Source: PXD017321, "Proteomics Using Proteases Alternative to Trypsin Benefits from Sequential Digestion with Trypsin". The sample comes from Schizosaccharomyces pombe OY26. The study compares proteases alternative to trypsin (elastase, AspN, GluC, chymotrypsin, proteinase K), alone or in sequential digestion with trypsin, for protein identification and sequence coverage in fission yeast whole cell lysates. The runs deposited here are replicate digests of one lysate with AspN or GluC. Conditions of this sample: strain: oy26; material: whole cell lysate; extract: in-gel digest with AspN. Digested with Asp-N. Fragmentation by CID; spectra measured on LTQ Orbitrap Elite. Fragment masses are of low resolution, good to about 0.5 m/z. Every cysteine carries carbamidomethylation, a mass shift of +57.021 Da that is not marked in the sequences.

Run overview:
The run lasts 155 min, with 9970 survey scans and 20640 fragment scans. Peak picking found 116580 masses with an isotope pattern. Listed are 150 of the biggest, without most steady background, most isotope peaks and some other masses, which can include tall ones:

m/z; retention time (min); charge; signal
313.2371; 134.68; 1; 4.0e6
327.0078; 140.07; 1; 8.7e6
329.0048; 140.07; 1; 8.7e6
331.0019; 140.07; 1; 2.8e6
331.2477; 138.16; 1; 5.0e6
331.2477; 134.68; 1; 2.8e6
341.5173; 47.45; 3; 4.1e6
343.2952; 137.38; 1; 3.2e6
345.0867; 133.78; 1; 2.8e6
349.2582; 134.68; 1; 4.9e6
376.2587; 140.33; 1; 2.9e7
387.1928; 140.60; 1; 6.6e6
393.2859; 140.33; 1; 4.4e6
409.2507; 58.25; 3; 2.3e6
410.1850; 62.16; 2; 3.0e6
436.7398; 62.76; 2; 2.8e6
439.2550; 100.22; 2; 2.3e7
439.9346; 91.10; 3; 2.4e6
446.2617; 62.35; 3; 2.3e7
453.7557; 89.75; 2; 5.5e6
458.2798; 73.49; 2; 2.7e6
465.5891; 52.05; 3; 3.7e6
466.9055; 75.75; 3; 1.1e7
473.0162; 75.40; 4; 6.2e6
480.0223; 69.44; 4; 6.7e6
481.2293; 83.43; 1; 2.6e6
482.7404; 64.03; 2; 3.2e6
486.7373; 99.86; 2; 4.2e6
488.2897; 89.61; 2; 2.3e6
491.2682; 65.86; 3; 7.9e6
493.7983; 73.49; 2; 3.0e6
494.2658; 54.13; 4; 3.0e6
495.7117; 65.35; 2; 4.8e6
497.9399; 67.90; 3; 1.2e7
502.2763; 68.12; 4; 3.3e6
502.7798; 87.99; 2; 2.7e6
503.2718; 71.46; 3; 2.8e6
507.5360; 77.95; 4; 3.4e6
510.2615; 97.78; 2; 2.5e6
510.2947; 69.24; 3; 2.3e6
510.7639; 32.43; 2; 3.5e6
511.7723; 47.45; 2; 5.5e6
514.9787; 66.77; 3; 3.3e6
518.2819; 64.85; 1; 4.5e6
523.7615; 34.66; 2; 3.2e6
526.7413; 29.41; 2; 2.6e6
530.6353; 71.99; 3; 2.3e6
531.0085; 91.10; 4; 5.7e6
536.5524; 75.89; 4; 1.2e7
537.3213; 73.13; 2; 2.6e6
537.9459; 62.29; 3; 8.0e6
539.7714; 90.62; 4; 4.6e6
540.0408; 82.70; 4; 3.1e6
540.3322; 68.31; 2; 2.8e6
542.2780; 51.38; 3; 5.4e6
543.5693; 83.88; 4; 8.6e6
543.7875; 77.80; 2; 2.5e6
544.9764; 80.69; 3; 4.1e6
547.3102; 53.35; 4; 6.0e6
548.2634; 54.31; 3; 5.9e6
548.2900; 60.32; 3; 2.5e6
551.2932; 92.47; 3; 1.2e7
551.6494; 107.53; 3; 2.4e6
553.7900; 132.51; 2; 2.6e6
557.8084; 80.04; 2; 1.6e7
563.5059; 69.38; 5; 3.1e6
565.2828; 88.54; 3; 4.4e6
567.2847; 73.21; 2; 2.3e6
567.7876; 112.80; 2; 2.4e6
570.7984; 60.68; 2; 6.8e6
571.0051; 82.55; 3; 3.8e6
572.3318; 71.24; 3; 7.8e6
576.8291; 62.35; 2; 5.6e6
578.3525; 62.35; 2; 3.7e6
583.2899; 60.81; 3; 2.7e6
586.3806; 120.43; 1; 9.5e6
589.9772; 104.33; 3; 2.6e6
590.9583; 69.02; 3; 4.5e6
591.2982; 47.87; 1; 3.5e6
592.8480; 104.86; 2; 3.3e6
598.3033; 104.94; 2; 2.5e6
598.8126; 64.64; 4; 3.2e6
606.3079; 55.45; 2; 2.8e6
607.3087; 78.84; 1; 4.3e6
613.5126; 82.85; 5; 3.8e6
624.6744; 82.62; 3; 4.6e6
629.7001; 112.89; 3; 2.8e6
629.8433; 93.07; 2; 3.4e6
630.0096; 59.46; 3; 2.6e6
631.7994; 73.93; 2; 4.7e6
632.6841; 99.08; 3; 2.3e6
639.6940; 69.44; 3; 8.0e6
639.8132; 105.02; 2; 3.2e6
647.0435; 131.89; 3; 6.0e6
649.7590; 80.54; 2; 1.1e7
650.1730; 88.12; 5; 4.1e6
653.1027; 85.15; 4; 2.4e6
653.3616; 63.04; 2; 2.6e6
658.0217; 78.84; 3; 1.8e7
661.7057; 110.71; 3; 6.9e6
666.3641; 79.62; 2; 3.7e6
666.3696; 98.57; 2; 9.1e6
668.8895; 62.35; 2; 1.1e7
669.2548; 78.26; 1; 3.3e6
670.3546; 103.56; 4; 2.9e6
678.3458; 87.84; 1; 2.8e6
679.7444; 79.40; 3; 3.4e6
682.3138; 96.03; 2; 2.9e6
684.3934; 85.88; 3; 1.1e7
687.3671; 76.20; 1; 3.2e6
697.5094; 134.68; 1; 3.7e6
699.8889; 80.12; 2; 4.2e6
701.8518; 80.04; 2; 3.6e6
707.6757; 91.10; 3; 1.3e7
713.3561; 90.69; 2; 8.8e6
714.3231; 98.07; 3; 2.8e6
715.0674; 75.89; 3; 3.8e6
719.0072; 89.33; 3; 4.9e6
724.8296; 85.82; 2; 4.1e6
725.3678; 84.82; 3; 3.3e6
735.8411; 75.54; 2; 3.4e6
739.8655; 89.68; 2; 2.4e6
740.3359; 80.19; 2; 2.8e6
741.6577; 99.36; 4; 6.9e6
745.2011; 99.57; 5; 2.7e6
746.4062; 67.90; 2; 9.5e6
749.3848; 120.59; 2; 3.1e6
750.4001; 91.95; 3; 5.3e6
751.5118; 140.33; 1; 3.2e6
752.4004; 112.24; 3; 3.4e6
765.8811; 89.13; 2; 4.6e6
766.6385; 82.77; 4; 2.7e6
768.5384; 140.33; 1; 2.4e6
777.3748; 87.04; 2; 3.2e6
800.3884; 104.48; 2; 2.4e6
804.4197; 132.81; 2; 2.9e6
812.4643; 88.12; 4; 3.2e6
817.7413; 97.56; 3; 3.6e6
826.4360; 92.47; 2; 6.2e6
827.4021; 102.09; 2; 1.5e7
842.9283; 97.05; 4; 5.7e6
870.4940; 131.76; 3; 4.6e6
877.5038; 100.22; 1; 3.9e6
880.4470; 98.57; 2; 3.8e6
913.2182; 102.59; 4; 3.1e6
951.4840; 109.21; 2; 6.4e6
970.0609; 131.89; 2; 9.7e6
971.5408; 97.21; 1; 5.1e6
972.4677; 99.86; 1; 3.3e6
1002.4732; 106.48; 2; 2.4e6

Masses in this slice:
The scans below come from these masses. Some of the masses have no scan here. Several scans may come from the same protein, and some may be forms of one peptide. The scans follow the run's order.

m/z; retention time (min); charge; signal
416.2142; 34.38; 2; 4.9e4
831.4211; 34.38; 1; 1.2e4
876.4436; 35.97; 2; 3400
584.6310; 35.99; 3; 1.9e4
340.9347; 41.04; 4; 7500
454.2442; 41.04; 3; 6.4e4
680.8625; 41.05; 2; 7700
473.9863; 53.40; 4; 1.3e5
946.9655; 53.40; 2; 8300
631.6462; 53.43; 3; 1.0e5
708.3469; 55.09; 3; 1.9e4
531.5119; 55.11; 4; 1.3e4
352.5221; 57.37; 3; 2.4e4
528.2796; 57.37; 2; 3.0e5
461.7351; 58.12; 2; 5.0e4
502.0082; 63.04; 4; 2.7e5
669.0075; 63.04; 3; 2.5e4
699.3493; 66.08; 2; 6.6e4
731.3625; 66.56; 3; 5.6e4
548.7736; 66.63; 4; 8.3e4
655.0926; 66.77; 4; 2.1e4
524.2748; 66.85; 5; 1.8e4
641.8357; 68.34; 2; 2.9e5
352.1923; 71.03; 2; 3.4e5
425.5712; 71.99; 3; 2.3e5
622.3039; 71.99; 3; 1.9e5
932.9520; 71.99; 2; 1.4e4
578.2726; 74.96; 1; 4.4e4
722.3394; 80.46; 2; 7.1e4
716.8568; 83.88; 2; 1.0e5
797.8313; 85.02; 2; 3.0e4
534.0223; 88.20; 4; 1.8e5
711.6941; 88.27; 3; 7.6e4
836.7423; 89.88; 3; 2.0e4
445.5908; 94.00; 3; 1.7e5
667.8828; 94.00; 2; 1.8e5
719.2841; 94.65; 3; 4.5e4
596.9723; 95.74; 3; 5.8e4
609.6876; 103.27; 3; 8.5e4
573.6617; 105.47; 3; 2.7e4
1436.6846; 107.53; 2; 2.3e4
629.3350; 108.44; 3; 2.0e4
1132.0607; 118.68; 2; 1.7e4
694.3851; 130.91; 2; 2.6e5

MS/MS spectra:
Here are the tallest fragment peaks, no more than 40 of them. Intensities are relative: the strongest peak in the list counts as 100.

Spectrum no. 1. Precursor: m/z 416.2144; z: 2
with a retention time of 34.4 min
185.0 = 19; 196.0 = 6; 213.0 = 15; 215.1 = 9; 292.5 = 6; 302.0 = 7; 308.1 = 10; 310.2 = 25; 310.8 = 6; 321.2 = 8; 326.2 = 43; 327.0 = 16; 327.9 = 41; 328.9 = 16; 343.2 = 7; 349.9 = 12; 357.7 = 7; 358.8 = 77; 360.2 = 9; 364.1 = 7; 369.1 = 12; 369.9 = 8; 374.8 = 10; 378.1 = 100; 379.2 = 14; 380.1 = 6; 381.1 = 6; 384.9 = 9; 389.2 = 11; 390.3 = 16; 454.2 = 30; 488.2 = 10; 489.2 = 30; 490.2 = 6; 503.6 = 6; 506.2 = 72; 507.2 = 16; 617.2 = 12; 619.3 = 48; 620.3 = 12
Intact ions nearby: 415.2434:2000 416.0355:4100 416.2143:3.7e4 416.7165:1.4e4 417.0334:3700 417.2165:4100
Peak identities:
y3 +SSK	321.2
y4 +G	378.1
y5 +Q	506.2
y6 +L	619.3
y6^2+	310.2
y7^2+ +P	358.8
b2 +DP	213.0
b3 +L	326.2
b4 +Q	454.2
y4-18	360.2
y5-18	488.2
b2-17	196.0
b3-18	308.1
a2	185.0
y4 isotope	379.2
y5 isotope	507.2
y6 isotope	620.3
ID: DPLQGSSK [99%]

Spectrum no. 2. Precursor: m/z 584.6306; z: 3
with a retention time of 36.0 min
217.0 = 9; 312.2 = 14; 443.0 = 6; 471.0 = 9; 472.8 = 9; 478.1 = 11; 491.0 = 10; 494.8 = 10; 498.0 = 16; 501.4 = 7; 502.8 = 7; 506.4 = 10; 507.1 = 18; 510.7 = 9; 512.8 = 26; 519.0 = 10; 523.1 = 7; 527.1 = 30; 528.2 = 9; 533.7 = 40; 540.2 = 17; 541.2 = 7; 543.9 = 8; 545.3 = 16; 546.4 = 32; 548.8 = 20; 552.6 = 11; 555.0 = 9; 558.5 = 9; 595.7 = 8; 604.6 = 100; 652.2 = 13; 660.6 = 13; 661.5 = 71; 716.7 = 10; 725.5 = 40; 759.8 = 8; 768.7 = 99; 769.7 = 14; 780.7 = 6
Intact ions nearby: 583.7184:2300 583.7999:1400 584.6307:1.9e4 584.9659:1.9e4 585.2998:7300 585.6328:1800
Peak identities:
y3 +HGV	312.2
y9^2+	498.0
y10^2+ +A	533.7
y12^2+ +AA	604.6
y15^2+ +SQL	768.7
y15^3+	512.8
y16^3+ +T	546.4
b2 +DT	217.0
b5 +SQL	545.3
b10^2+	501.4
b15-18^2+	780.7
ID: DTSQLAAASRSHSKHGV [99%]

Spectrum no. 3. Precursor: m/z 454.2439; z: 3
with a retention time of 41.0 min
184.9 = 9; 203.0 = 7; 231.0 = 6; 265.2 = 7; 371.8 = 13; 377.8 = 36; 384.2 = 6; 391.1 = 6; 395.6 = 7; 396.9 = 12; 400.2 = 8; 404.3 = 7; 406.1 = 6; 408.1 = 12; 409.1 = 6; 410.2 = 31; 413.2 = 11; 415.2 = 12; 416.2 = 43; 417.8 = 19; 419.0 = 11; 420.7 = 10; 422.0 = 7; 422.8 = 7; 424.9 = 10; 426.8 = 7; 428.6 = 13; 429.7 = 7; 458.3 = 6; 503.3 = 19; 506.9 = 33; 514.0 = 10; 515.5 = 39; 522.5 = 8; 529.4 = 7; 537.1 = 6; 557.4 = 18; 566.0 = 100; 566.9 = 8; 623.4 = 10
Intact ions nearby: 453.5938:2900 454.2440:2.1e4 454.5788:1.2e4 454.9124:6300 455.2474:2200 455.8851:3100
Peak identities:
y3 +LKR	416.2
y4 +I	529.4
y7^2+ +TRE	458.3
y8^2+ +N	515.5
y9^2+ +T	566.0
y9^3+	377.8
y10^2+ +D	623.4
b2 +DD	231.0
ID: DDTNTREILKR [99%]

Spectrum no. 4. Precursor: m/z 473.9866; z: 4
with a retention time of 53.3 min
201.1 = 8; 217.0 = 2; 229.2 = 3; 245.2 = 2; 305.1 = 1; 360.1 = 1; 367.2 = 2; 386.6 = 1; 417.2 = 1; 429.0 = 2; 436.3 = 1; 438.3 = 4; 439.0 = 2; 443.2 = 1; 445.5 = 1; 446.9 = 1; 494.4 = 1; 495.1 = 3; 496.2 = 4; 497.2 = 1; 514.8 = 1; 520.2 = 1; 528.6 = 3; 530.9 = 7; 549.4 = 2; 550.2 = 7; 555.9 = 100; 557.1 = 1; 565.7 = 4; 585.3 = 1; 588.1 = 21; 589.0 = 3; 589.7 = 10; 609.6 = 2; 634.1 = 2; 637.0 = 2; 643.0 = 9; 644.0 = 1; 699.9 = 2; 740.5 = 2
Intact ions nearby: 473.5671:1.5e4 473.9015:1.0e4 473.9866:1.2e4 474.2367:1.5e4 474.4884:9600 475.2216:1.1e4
Peak identities:
y3 +YGK	367.2
y4 +E	496.2
y14^3+	555.9
b2 +DI	229.2
b11^2+	643.0
a2	201.1
y4 isotope	497.2
ID: DIGKEETREPEIEYGK [90%]

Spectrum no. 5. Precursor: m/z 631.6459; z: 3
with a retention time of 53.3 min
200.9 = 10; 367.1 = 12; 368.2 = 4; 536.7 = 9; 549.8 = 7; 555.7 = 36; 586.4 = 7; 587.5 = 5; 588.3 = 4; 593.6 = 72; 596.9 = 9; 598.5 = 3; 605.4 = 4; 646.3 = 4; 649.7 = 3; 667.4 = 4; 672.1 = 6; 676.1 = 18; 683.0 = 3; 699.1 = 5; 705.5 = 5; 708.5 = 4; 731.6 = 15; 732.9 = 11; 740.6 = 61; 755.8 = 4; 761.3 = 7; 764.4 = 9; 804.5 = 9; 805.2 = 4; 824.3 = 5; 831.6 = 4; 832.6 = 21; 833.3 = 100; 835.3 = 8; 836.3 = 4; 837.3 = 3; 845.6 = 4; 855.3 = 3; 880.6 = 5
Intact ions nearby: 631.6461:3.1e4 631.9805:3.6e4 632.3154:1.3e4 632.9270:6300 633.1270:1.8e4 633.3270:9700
Peak identities:
y3 +YGK	367.1
y7	835.3
y11^2+	676.1
y12^2+ +E	740.6
y13^2+ +K	804.5
y13^3+	536.7
y14^2+ +G	833.3
y14^3+	555.7
y15^3+ +I	593.6
b6	672.1
b14^2+	845.6
y12-18^2+	731.6
a2	200.9
y3 isotope	368.2
y7 isotope	836.3
ID: DIGKEETREPEIEYGK [99%]

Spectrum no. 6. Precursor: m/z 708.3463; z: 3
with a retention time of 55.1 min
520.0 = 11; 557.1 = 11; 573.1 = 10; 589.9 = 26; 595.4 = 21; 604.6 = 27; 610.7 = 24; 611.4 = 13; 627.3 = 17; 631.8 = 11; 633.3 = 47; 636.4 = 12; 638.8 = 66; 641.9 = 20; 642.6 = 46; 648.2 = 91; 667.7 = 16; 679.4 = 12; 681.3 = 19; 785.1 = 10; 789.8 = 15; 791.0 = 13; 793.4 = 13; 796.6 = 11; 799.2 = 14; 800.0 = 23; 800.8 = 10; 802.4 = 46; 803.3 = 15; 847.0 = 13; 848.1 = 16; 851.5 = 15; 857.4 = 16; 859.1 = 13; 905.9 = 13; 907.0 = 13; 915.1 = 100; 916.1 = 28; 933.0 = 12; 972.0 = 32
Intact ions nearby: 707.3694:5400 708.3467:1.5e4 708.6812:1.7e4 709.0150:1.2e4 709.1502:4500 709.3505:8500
Peak identities:
y10^2+	589.9
y14^2+	847.0
b14^2+	802.4
b16^2+ +PQ	915.1
b17^2+ +L	972.0
b17^3+	648.2
ID: DDLSKEQESRKESAPQLY [90%]

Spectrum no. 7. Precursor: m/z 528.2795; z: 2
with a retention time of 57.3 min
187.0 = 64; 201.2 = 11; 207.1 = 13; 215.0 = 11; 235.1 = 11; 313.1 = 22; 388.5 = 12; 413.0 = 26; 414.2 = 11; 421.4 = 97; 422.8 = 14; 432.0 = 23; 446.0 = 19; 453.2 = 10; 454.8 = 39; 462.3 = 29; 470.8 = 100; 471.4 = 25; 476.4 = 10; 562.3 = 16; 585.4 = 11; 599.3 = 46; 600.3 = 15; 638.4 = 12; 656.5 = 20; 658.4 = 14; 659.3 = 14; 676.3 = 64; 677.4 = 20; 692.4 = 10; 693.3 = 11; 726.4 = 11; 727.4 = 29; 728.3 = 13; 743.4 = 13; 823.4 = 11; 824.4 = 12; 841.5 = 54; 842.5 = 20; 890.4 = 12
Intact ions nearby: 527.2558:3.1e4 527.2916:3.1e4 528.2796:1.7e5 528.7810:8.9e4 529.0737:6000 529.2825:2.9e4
Peak identities:
y2 +FF	313.1
y5 +KAS	599.3
y6 +K	727.4
y7 +N	841.5
y7^2+	421.4
y8^2+ +V	470.8
b2 +DV	215.0
b5 +NKK	585.4
b6 +A	656.5
b7 +S	743.4
b8 +F	890.4
y4-18	453.2
y7-17	824.4
b6-18	638.4
b7-17	726.4
a2	187.0
y5 isotope	600.3
y6 isotope	728.3
y7 isotope	842.5
ID: DVNKKASFF [99%]

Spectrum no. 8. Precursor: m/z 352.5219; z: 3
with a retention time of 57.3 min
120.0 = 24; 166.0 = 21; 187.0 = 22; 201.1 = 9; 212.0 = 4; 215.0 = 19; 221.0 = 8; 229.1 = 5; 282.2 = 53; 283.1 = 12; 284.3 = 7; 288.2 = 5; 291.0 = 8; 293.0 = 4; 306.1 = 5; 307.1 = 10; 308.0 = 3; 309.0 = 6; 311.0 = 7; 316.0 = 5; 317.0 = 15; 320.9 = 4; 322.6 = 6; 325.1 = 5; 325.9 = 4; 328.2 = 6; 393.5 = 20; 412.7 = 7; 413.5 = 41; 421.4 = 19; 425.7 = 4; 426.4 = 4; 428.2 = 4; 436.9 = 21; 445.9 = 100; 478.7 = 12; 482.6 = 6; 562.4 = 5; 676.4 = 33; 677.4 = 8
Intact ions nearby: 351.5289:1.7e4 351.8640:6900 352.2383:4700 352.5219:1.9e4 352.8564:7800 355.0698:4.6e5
Peak identities:
y1 +F	166.0
y7^2+	421.4
b2 +DV	215.0
b4^2+ +NK	229.1
b8^2+	445.9
b8-18^2+	436.9
a2	187.0
imm(F)	120.0
ID: DVNKKASFF [98%]

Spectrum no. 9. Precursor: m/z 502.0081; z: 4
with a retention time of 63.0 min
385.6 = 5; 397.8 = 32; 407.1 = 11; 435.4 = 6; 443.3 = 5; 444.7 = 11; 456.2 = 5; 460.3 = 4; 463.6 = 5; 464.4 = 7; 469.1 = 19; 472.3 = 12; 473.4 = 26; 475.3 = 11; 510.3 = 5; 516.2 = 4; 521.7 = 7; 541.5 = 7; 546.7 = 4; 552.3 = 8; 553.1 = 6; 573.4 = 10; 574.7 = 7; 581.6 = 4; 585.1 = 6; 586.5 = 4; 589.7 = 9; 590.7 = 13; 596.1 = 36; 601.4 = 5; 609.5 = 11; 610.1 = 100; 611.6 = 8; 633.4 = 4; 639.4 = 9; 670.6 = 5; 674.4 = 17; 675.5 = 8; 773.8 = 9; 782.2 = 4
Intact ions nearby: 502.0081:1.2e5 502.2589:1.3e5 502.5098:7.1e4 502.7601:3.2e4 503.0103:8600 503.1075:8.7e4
Peak identities:
y4	460.3
y5 +L	573.4
y6 +T	674.4
b9^2+	610.1
b9^3+	407.1
b10^3+ +L	444.7
b12^2+ +TL	773.8
b15^3+ +KLE	639.4
y4-17	443.3
y6 isotope	675.5
ID: DRLYCGRCHLTLKLEA [99%]

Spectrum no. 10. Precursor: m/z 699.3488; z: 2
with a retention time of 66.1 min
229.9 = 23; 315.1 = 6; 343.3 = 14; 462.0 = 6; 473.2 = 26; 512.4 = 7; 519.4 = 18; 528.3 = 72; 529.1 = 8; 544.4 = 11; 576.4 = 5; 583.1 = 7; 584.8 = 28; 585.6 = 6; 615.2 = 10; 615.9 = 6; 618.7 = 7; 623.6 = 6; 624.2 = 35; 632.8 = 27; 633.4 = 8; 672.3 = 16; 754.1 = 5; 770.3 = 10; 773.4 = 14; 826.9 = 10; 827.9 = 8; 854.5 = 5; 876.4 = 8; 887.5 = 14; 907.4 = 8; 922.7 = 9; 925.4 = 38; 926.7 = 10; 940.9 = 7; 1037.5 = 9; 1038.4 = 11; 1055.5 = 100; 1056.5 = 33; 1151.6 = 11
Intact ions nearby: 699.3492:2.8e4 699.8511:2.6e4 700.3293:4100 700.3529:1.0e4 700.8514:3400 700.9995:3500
Peak identities:
y4	473.2
y5 +A	544.4
y6 +K	672.3
y7 +T	773.4
y8 +N	887.5
y10 +PA	1055.5
y10^2+	528.3
y11^2+ +L	584.8
b2 +DN	229.9
b3 +L	343.3
b8	854.5
b9 +A	925.4
y10-18	1037.5
y10-17	1038.4
y10-18^2+	519.4
b9-18	907.4
a3	315.1
b12^2+ or y12-18^2+	632.8
b11 or y11-17	1151.6
y10 isotope	1056.5
ID: DNLPANTKAPELD [99%]

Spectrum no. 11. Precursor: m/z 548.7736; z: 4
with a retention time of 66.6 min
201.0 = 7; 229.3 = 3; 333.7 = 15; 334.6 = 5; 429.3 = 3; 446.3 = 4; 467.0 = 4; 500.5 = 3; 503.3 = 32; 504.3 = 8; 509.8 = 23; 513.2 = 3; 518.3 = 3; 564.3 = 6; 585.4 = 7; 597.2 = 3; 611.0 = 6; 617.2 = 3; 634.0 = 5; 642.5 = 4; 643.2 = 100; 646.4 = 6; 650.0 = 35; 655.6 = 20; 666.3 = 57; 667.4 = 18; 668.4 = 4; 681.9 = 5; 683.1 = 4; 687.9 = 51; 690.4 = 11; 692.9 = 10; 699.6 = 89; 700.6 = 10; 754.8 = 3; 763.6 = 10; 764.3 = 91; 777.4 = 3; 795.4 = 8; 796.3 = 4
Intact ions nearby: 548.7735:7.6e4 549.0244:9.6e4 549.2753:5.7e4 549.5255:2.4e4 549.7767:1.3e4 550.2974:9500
Against scan 4, the neutral mass is about 299.15 Da heavier. The peaks in common include scan 4's b2 and b11^2+. Moved by the same mass, divided by the ion's charge: scan 4's y3 to 666.3 (y6 here), y4 to 795.4 (y7 here), y14^3+ to 655.6 (y17^3+ here).
Peak identities:
y4	446.3
y5 +G	503.3
y6 +Y	666.3
y6^2+	333.7
y7 +E	795.4
y17^3+	655.6
b2 +DI	229.3
b11^2+	643.2
b12^2+ +I	699.6
b13^2+ +E	764.3
b13^3+	509.8
b18^3+	687.9
y7-18	777.4
b12-18^2+	690.4
y5 isotope	504.3
y6 isotope	667.4
y7 isotope	796.3
ID: DIGKEETREPEIEYGKDAL [90%]

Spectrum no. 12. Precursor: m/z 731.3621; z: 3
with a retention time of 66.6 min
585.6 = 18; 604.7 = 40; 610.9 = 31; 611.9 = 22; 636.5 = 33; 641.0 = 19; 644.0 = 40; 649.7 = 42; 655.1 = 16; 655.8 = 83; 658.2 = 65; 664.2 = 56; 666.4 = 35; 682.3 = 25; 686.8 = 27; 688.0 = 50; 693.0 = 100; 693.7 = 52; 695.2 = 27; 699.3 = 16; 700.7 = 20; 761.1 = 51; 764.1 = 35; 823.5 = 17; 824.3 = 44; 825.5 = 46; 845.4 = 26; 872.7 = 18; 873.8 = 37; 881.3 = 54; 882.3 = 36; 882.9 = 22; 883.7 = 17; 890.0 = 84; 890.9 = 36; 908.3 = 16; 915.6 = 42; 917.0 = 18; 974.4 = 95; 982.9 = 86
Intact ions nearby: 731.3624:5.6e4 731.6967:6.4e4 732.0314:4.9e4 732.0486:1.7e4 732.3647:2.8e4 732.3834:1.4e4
Same neutral mass as scan 11, at another charge and at about the same time. Shared peaks include that scan's b12^2+, b13^2+ and y6.
Peak identities:
y6	666.4
y8 +IE	908.3
y13^2+	761.1
y14^2+ +E	825.5
y15^2+ +E	890.0
y16^3+ +K	636.5
y17^2+ +G	982.9
b12^2+	699.3
b13^2+ +E	764.1
b14^2+ +Y	845.4
b15^2+ +G	873.8
ID: DIGKEETREPEIEYGKDAL [99%]

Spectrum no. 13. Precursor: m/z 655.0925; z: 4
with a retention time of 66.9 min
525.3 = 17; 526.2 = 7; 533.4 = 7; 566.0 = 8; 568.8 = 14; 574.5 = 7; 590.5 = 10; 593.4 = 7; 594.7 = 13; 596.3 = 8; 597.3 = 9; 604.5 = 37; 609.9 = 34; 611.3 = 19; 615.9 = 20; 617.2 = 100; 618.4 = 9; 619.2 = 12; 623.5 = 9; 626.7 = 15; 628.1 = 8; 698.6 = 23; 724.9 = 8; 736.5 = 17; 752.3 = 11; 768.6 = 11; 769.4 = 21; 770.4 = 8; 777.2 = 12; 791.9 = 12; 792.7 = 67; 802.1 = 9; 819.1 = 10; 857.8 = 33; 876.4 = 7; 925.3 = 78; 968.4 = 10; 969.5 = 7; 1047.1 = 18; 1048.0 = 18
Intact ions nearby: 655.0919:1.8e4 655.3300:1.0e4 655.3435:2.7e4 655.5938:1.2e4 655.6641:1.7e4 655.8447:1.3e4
Peak identities:
y10^2+	533.4
y11^2+ +A	568.8
y12^2+ +A	604.5
y14^2+ +QL	724.9
y16^2+ +TS	819.1
y17^2+ +D	876.4
y18^2+ +P	925.3
y18^3+	617.2
y20^2+ +PF	1047.1
y20^3+	698.6
b5	525.3
b7 +PF	769.4
b15^2+	777.2
b7-17	752.3
b5 isotope	526.2
b7 isotope	770.4
ID: DKPALPFPDTSQLAAASRSHSKHGV [90%]

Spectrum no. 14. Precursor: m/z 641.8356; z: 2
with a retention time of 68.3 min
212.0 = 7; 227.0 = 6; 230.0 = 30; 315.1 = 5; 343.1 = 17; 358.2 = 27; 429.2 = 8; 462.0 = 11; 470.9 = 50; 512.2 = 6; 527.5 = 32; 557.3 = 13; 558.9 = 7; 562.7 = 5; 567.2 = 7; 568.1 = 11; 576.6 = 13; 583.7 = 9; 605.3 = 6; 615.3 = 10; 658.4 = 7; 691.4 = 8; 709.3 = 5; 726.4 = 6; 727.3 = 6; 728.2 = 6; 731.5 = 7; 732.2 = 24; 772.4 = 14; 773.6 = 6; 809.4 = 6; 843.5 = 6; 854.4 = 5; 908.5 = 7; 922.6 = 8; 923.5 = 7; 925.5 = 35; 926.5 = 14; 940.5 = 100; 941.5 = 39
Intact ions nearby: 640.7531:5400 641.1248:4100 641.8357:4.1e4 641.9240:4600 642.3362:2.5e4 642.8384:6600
Against scan 10, this peptide measures about 115.03 Da lighter. The peaks in common include that scan's b2, b3, b8 and b9. Moved by the same mass: scan 10's y4 to 358.2 (y3 here), y5 to 429.2 (y4 here), y6 to 557.3 (y5 here), y7 to 658.4 (y6 here), y8 to 772.4 (y7 here).
Peak identities:
y3 +PEL	358.2
y4 +A	429.2
y5 +K	557.3
y6 +T	658.4
y7 +N	772.4
y8 +A	843.5
y9 +P	940.5
y9^2+	470.9
y10^2+ +L	527.5
b2 +DN	230.0
b3 +L	343.1
b7	726.4
b8 +K	854.4
b9 +A	925.5
b11^2+ +PE	576.6
y9-18	922.6
y9-18^2+	462.0
b2-18	212.0
b7-17	709.3
b9-17	908.5
a3	315.1
y7 isotope	773.6
b9 isotope	926.5
y9 isotope	941.5
ID: DNLPANTKAPEL [99%]

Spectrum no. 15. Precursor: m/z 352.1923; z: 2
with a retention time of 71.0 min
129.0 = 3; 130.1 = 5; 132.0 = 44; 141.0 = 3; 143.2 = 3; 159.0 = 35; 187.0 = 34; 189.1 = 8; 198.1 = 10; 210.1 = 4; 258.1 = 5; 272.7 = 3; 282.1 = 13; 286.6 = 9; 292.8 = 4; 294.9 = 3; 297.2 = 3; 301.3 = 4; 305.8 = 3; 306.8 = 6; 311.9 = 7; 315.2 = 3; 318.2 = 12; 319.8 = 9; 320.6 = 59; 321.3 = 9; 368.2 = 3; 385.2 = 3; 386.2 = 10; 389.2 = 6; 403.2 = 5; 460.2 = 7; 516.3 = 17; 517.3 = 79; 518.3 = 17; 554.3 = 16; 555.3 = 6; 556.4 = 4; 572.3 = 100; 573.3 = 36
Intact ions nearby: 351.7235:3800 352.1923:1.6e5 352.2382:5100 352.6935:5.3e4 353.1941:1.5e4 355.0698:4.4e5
Peak identities: nothing assigned
ID: unassigned

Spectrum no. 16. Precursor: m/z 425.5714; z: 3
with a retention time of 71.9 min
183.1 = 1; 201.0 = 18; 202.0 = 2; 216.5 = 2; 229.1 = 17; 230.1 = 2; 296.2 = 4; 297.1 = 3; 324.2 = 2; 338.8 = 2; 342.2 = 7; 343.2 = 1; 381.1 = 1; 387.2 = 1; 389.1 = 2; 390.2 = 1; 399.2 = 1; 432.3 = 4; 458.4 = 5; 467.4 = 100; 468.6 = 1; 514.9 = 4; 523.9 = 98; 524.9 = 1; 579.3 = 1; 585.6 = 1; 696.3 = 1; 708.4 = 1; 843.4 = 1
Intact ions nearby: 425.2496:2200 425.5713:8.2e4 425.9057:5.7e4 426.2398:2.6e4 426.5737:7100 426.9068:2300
Peak identities:
y4	432.3
y8^2+	467.4
y9^2+ +I	523.9
b2 +DL	229.1
b3 +I	342.2
y8-18^2+	458.4
y9-18^2+	514.9
a2	201.0
ID: DLIPKEFPTSK [99%]

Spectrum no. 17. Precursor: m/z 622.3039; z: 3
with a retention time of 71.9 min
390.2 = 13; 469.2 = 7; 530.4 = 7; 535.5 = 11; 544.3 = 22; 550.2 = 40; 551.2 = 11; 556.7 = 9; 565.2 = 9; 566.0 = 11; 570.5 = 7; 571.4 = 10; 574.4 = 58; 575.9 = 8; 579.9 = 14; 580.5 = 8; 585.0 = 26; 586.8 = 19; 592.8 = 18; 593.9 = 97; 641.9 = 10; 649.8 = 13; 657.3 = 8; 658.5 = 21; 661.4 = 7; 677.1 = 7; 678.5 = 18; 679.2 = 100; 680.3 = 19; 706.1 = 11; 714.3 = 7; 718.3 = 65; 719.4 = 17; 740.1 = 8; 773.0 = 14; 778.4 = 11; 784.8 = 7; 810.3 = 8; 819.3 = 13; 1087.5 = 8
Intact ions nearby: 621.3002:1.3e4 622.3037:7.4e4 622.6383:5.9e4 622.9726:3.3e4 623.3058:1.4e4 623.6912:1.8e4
Peak identities:
y4	390.2
y5 +C	550.2
y6 +E	679.2
y7 +V	778.4
y11^2+	574.4
y15^2+	819.3
b6	718.3
b10	1087.5
b10^2+	544.3
b11^2+ +V	593.9
b12^2+ +E	658.5
b16^3+	592.8
y11-18^2+	565.2
b10-18^2+	535.5
b11-18^2+	585.0
b14-18^2+	773.0
y5 isotope	551.2
y6 isotope	680.3
b6 isotope	719.4
ID: DLGRYLPTGNVECSGRA [90%]

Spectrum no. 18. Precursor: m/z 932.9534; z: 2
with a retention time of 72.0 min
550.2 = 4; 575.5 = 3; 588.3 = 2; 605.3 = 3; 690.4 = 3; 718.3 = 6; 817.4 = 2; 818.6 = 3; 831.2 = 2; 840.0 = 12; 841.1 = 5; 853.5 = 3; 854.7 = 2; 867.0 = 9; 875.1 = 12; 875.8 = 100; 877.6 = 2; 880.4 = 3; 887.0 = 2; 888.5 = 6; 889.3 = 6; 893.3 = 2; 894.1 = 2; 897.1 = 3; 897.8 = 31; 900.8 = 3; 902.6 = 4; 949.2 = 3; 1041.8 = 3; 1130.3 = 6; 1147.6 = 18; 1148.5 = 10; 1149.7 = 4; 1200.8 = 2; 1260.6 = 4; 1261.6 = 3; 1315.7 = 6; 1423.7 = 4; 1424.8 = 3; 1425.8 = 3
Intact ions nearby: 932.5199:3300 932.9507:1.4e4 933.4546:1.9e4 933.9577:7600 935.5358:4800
Peak identities:
y5	550.2
y11	1147.6
y12 +L	1260.6
y13 +Y	1423.7
y16^2+ +LGR	875.8
b5	605.3
b6 +L	718.3
b12	1315.7
b5-17	588.3
a6	690.4
y11 isotope	1148.5
y12 isotope	1261.6
y13 isotope	1424.8
ID: DLGRYLPTGNVECSGRA [99%]

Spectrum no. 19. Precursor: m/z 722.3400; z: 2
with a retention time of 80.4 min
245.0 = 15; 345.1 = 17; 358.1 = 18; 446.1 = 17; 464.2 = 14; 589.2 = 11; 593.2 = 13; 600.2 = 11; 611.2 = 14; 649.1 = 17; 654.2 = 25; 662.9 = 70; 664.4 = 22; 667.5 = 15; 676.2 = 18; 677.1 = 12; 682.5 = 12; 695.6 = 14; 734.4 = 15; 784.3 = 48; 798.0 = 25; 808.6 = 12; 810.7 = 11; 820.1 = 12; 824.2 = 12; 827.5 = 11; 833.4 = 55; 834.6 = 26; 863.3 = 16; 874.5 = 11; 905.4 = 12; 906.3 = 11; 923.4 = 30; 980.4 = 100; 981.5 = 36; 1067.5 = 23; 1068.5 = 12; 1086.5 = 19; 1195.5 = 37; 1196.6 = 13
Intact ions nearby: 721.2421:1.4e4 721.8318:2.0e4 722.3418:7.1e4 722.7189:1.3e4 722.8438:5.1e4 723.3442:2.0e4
Peak identities:
y4	464.2
y5 +F	611.2
y8 +GRV	923.4
y9 +Y	1086.5
y10^2+ +L	600.2
b2 +DE	245.0
b3 +L	358.1
b6 +YGR	734.4
b7 +V	833.4
b8 +F	980.4
b9 +S	1067.5
b10 +Q	1195.5
b11^2+ +E	662.9
y4-18	446.1
y5-18	593.2
y8-18	905.4
b8 isotope	981.5
b10 isotope	1196.6
ID: DELYGRVFSQET [99%]

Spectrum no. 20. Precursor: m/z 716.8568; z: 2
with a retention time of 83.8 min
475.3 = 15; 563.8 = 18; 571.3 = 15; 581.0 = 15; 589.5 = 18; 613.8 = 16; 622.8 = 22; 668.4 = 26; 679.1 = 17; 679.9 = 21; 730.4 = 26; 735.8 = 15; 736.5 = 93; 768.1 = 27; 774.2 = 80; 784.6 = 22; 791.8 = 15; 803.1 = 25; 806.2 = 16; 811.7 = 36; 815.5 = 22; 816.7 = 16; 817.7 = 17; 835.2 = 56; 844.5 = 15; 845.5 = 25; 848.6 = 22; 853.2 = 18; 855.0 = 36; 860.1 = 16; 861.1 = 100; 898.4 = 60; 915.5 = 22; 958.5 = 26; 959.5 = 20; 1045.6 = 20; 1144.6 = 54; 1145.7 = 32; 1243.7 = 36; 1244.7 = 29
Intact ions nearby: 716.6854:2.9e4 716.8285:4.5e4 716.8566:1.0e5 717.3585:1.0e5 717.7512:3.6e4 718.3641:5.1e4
Peak identities:
y5	475.3
y8 +QKI	844.5
y9 +A	915.5
b7	845.5
b8 +I	958.5
b9 +S	1045.6
b10 +V	1144.6
b11 +V	1243.7
b5-18 or y6-17	571.3
b8 isotope	959.5
b10 isotope	1145.7
b11 isotope	1244.7
ID: DESWAQKISVVNG [99%]

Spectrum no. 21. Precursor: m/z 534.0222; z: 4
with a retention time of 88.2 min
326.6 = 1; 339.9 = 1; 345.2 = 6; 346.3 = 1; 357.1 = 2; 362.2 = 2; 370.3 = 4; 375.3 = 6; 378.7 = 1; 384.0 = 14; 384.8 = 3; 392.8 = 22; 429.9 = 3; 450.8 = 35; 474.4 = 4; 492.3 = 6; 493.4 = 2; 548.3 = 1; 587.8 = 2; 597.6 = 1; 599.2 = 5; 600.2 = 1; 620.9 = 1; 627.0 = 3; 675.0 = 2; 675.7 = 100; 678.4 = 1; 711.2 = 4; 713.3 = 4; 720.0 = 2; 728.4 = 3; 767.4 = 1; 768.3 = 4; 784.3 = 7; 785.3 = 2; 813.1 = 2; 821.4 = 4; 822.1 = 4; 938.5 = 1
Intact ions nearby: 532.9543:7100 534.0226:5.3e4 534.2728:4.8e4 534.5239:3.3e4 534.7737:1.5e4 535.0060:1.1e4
Peak identities:
y4	492.3
y9^2+	627.0
y10^2+ +P	675.7
y10^3+	450.8
b5	599.2
b6 +N	713.3
b6^2+	357.1
b7 +A	784.3
b7^2+	392.8
b12^2+	728.4
b13^2+ +W	821.4
b7-18^2+ or b7-17^2+	384.0
y4 isotope	493.4
b5 isotope	600.2
b7 isotope	785.3
ID: DRTPENAPWKPYWFGIR [99%]

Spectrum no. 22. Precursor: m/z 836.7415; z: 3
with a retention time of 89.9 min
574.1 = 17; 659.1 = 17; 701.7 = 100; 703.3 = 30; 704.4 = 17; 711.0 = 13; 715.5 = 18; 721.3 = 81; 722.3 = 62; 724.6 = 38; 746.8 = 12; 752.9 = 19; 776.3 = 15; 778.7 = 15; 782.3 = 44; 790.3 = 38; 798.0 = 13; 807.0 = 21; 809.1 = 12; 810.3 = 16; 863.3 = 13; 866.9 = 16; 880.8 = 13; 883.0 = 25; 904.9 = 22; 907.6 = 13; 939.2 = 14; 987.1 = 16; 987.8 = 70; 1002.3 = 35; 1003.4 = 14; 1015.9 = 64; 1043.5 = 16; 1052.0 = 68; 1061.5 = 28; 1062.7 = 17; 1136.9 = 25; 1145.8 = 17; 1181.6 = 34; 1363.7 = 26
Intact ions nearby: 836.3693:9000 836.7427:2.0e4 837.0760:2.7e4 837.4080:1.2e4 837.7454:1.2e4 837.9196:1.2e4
Peak identities:
y11	1061.5
b9^2+	574.1
b12^2+ +TSI	724.6
b13^2+ +G	752.9
b14^2+ +N	810.3
b16^2+ +AA	880.8
b18^2+ +QN	1002.3
b19^3+ +V	701.7
b21^2+ +ST	1145.8
b11-18^2+	659.1
b12-18^2+	715.5
y11 isotope	1062.7
ID: (ac)-AEEKKEELFTSIGNAAQNVSTAE [90%]

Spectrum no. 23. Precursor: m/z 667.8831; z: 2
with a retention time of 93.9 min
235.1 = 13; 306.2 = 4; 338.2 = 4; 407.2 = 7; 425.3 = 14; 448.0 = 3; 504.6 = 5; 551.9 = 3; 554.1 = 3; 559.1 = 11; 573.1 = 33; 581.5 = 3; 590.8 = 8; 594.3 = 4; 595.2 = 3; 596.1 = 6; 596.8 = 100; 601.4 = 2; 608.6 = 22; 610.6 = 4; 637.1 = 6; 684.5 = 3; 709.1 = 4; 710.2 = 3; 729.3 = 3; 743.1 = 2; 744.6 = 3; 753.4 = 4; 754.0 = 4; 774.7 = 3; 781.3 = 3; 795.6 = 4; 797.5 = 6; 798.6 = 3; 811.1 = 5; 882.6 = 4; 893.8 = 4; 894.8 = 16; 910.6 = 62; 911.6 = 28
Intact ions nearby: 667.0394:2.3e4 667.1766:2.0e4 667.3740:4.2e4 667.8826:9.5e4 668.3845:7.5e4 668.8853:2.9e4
Peak identities:
y4	425.3
y9^2+	554.1
y10^2+ +I	610.6
b5	684.5
b6 +I	797.5
b7 +I	910.6
b9^2+ +PH	573.1
b10^2+ +A	608.6
y4-18	407.2
a7	882.6
b6 isotope	798.6
b7 isotope	911.6
ID: DIWLRIIPHAT [99%]

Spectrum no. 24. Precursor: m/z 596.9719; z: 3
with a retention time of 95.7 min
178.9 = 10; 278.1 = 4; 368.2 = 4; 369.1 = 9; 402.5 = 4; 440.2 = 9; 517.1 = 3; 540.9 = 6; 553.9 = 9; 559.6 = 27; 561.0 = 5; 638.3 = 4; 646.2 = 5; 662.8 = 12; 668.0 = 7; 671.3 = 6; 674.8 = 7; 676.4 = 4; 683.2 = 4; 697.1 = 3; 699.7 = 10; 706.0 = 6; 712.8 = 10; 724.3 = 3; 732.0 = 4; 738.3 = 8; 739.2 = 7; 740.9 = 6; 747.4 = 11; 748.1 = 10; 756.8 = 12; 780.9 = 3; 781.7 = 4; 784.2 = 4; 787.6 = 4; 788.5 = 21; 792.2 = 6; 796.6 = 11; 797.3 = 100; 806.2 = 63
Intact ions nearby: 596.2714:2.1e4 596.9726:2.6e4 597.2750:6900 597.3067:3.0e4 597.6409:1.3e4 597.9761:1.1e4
Peak identities:
y1 +C	178.9
y2 +V	278.1
y13^2+	780.9
b6	738.3
b11^2+	662.8
b12^2+ +S	706.0
b13^2+ +T	756.8
b14^2+ +V	806.2
b13-18^2+	747.4
b14-18^2+ or b14-17^2+	797.3
ID: DIPHFKEVIIMSTVC [75%]

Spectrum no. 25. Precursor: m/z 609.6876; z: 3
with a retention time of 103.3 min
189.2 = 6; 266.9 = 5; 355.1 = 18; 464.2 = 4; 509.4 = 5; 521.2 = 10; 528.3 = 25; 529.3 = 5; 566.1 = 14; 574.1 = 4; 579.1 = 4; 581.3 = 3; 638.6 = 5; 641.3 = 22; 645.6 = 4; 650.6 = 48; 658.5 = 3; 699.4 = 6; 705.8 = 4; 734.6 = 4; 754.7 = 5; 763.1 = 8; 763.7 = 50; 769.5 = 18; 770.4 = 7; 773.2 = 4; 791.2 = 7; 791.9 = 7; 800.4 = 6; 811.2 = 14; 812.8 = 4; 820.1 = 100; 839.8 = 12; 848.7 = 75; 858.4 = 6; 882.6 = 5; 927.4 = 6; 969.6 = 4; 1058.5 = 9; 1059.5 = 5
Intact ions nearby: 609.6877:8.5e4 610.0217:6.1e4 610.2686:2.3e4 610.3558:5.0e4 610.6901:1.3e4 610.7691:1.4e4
Peak identities:
y2 +GL	189.2
y5 +PEL	528.3
y6 +I	641.3
y7 +K	769.5
y8 +L	882.6
y9 +S	969.6
y15^2+	800.4
b8	858.4
b10 +SL	1058.5
b12^2+ +KI	650.6
b14^2+ +PE	763.7
b15^2+ +L	820.1
b16^2+ +G	848.7
b16^3+	566.1
b9-18	927.4
b9-18^2+	464.2
b15-18^2+	811.2
b16-18^2+ or b16-17^2+	839.8
b10 isotope	1059.5
ID: DILKSETASLKIPELGL [99%]

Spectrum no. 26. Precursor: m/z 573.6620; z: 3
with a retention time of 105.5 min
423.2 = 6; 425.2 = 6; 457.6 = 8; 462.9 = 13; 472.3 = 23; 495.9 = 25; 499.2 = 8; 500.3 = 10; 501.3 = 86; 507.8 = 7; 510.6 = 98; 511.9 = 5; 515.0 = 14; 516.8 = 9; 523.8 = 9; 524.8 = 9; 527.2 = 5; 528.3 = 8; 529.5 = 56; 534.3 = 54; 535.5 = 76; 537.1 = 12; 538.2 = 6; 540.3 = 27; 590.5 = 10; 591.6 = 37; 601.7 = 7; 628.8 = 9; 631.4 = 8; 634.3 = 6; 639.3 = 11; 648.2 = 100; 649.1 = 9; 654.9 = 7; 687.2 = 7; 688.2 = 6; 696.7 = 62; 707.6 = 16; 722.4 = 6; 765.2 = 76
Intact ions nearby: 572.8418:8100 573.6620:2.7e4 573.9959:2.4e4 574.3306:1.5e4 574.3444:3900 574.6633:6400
Peak identities:
y4	425.2
b4	500.3
b9^2+	591.6
b10^2+ +I	648.2
b11^2+ +P	696.7
b12^2+ +H	765.2
b12^3+	510.6
b13^3+ +A	534.3
a4	472.3
ID: DIRDIWLRIIPHAT [65%]

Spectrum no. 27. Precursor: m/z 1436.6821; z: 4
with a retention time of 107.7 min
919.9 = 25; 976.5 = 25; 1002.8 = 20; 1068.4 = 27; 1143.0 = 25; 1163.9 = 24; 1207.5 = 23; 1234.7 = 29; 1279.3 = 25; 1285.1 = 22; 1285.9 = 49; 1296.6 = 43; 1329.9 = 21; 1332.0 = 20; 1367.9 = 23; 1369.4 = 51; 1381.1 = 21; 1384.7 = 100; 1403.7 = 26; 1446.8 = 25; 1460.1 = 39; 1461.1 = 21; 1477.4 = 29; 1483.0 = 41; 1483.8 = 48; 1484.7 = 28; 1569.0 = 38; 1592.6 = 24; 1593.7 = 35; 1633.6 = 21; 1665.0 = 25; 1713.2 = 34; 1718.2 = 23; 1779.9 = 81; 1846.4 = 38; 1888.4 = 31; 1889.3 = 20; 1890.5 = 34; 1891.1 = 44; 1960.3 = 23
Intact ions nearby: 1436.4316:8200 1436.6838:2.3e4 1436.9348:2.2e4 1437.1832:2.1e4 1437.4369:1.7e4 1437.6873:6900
Peak identities: nothing assigned
ID: unassigned

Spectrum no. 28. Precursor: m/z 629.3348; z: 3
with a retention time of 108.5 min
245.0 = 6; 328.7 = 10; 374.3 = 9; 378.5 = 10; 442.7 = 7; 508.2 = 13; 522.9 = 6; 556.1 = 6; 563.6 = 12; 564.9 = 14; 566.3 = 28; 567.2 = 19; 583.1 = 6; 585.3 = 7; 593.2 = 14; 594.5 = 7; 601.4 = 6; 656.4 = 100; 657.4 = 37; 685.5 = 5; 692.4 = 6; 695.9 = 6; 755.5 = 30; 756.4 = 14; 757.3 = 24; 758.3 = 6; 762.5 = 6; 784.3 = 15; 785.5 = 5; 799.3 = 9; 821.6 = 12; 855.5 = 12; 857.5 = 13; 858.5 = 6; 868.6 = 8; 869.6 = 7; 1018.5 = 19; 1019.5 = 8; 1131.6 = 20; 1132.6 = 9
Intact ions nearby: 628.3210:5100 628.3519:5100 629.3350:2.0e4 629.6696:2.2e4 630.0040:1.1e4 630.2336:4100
Peak identities:
y3 +LNK	374.3
y6 +PQG	656.4
y6^2+	328.7
y7 +V	755.5
y7^2+	378.5
y8 +I	868.6
y11^2+ +VAY	601.4
y15^2+	821.6
b2 +DE	245.0
b6	685.5
b7 +V	784.3
b8 +A	855.5
b9 +Y	1018.5
b10 +I	1131.6
b10^2+	566.3
y14^2+ or b14^2+	757.3
y6 isotope	657.4
y7 isotope	756.4
b7 isotope	785.5
b9 isotope	1019.5
b10 isotope	1132.6
ID: DEEPTLVAYIVPQGLNK [99%]

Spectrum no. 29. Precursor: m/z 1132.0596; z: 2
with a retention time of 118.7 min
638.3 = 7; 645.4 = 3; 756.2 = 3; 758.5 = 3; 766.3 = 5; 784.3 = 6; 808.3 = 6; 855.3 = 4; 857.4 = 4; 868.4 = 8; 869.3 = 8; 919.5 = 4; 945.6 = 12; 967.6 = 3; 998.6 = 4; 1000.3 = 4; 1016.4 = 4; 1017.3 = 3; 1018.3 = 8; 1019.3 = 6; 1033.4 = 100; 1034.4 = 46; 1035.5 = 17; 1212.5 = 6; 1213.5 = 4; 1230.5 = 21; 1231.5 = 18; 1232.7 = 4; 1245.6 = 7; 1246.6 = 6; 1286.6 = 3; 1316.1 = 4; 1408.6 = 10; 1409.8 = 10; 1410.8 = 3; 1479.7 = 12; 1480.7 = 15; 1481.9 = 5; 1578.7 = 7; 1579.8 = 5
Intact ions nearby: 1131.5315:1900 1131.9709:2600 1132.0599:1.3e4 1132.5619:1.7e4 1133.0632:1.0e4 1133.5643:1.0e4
Against scan 28, the neutral mass is about 377.12 Da heavier. Recurring here: that scan's b7, b8 and b9. Moved by the same mass: scan 28's y6 to 1033.4 (y9 here), y8 to 1245.6 (y11 here).
Peak identities:
y5	638.3
y7 +GL	808.3
y9 +PQ	1033.4
y11 +IV	1245.6
y12 +Y	1408.6
y13 +A	1479.7
y14 +V	1578.7
y17^2+ +PTL	945.6
b7	784.3
b8 +A	855.3
b9 +Y	1018.3
b11 +IV	1230.5
y9-17	1016.4
b7-18	766.3
b9-18	1000.3
b11-18	1212.5
a7	756.2
y9-17 isotope	1017.3
b9 isotope	1019.3
y9 isotope	1034.4
b11 isotope	1231.5
y11 isotope	1246.6
y12 isotope	1409.8
y14 isotope	1579.8
ID: DEEPTLVAYIVPQGLNKDDF [90%]

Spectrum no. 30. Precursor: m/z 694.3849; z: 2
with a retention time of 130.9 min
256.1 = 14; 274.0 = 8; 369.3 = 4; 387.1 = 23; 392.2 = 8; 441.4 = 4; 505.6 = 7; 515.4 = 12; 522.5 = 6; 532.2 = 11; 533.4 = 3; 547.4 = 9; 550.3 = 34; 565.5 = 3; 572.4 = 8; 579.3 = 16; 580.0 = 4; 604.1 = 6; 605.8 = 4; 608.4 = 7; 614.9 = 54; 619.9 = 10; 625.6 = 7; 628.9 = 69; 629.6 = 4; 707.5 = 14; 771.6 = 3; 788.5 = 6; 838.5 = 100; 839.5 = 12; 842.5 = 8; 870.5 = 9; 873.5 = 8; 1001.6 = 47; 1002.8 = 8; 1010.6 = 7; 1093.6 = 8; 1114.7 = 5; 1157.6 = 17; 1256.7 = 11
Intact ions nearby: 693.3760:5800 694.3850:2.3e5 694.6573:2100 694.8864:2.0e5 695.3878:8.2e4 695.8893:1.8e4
Peak identities:
y4	515.4
y7 +PLL	838.5
y8 +Y	1001.6
y9 +L	1114.7
b3 +DSA	274.0
b4 +L	387.1
b5 +Y	550.3
b8 +PLL	873.5
b9 +H	1010.6
b10 +F	1157.6
b10^2+	579.3
b11 +V	1256.7
b11^2+	628.9
b3-18	256.1
b4-18	369.3
b5-18	532.2
b11-18^2+	619.9
y7 isotope	839.5
ID: DSALYPLLHFVL [99%]

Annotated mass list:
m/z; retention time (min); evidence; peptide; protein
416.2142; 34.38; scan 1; DPLQGSSK; lys1
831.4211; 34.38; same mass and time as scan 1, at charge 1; DPLQGSSK; lys1
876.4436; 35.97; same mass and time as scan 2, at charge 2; DTSQLAAASRSHSKHGV; lys1
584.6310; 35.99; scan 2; DTSQLAAASRSHSKHGV; lys1
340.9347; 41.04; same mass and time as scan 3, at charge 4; DDTNTREILKR; lys1
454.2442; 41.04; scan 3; DDTNTREILKR; lys1
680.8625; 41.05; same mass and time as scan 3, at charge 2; DDTNTREILKR; lys1
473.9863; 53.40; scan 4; DIGKEETREPEIEYGK; lys1
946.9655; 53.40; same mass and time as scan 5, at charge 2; DIGKEETREPEIEYGK; lys1
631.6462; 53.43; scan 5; DIGKEETREPEIEYGK; lys1
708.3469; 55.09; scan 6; DDLSKEQESRKESAPQLY; zpr1
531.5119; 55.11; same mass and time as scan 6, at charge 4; DDLSKEQESRKESAPQLY; zpr1
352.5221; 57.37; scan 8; DVNKKASFF; lys1
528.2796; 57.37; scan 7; DVNKKASFF; lys1
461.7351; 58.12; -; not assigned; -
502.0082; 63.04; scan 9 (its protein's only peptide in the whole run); DRLYCGRCHLTLKLEA; ubi5 (rests on one peptide)
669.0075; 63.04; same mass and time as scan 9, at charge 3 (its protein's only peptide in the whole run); DRLYCGRCHLTLKLEA; ubi5 (rests on one peptide)
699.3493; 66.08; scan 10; DNLPANTKAPELD; lys1
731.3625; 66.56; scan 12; DIGKEETREPEIEYGKDAL; lys1
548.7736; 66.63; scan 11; DIGKEETREPEIEYGKDAL; lys1
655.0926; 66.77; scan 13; DKPALPFPDTSQLAAASRSHSKHGV; lys1
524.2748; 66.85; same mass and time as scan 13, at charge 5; DKPALPFPDTSQLAAASRSHSKHGV; lys1
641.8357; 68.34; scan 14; DNLPANTKAPEL; lys1
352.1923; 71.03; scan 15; not assigned; -
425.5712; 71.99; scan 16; DLIPKEFPTSK; lys1
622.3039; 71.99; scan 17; DLGRYLPTGNVECSGRA; lys1
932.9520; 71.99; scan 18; DLGRYLPTGNVECSGRA; lys1
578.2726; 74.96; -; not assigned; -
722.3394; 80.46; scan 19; DELYGRVFSQET; zpr1
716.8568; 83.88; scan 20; DESWAQKISVVNG; lys1
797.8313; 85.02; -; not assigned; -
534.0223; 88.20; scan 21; DRTPENAPWKPYWFGIR; lys1
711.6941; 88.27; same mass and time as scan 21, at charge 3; DRTPENAPWKPYWFGIR; lys1
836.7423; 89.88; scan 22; (ac)-AEEKKEELFTSIGNAAQNVSTAE; zpr1
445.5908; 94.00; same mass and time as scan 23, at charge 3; DIWLRIIPHAT; lys1
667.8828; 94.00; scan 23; DIWLRIIPHAT; lys1
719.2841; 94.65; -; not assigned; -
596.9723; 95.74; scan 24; DIPHFKEVIIMSTVC (uncertain); zpr1, if the peptide is right
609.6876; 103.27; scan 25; DILKSETASLKIPELGL; zpr1
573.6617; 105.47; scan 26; DIRDIWLRIIPHAT (uncertain); lys1, if the peptide is right
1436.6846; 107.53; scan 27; not assigned; -
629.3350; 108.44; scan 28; DEEPTLVAYIVPQGLNK; lys1
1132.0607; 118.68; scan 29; DEEPTLVAYIVPQGLNKDDF; lys1
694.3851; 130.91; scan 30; DSALYPLLHFVL; lys1

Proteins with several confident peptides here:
- Scans 1, 2, 3, 4, 5, 7, 8, 10, 11, 12, 13, 14, 16, 17, 18, 20, 21, 23, 28, 29 and 30: 17 peptides of L-2-aminoadipate reductase (lys1, P40976). These scans cover residues 701-717, 725-741, 779-798, 854-878, 891-910, 965-983, 987-997, 1060-1072, 1168-1175 and 1317-1351 of its 1419 residues. Scan 26 may belong here too.
- Scans 6, 19, 22 and 25: 4 peptides of Zinc finger chaperone zpr1 (zpr1, O13724). These scans cover residues 2-24, 140-157, 324-340 and 363-374 of its 459 residues. Scan 24 may belong here too.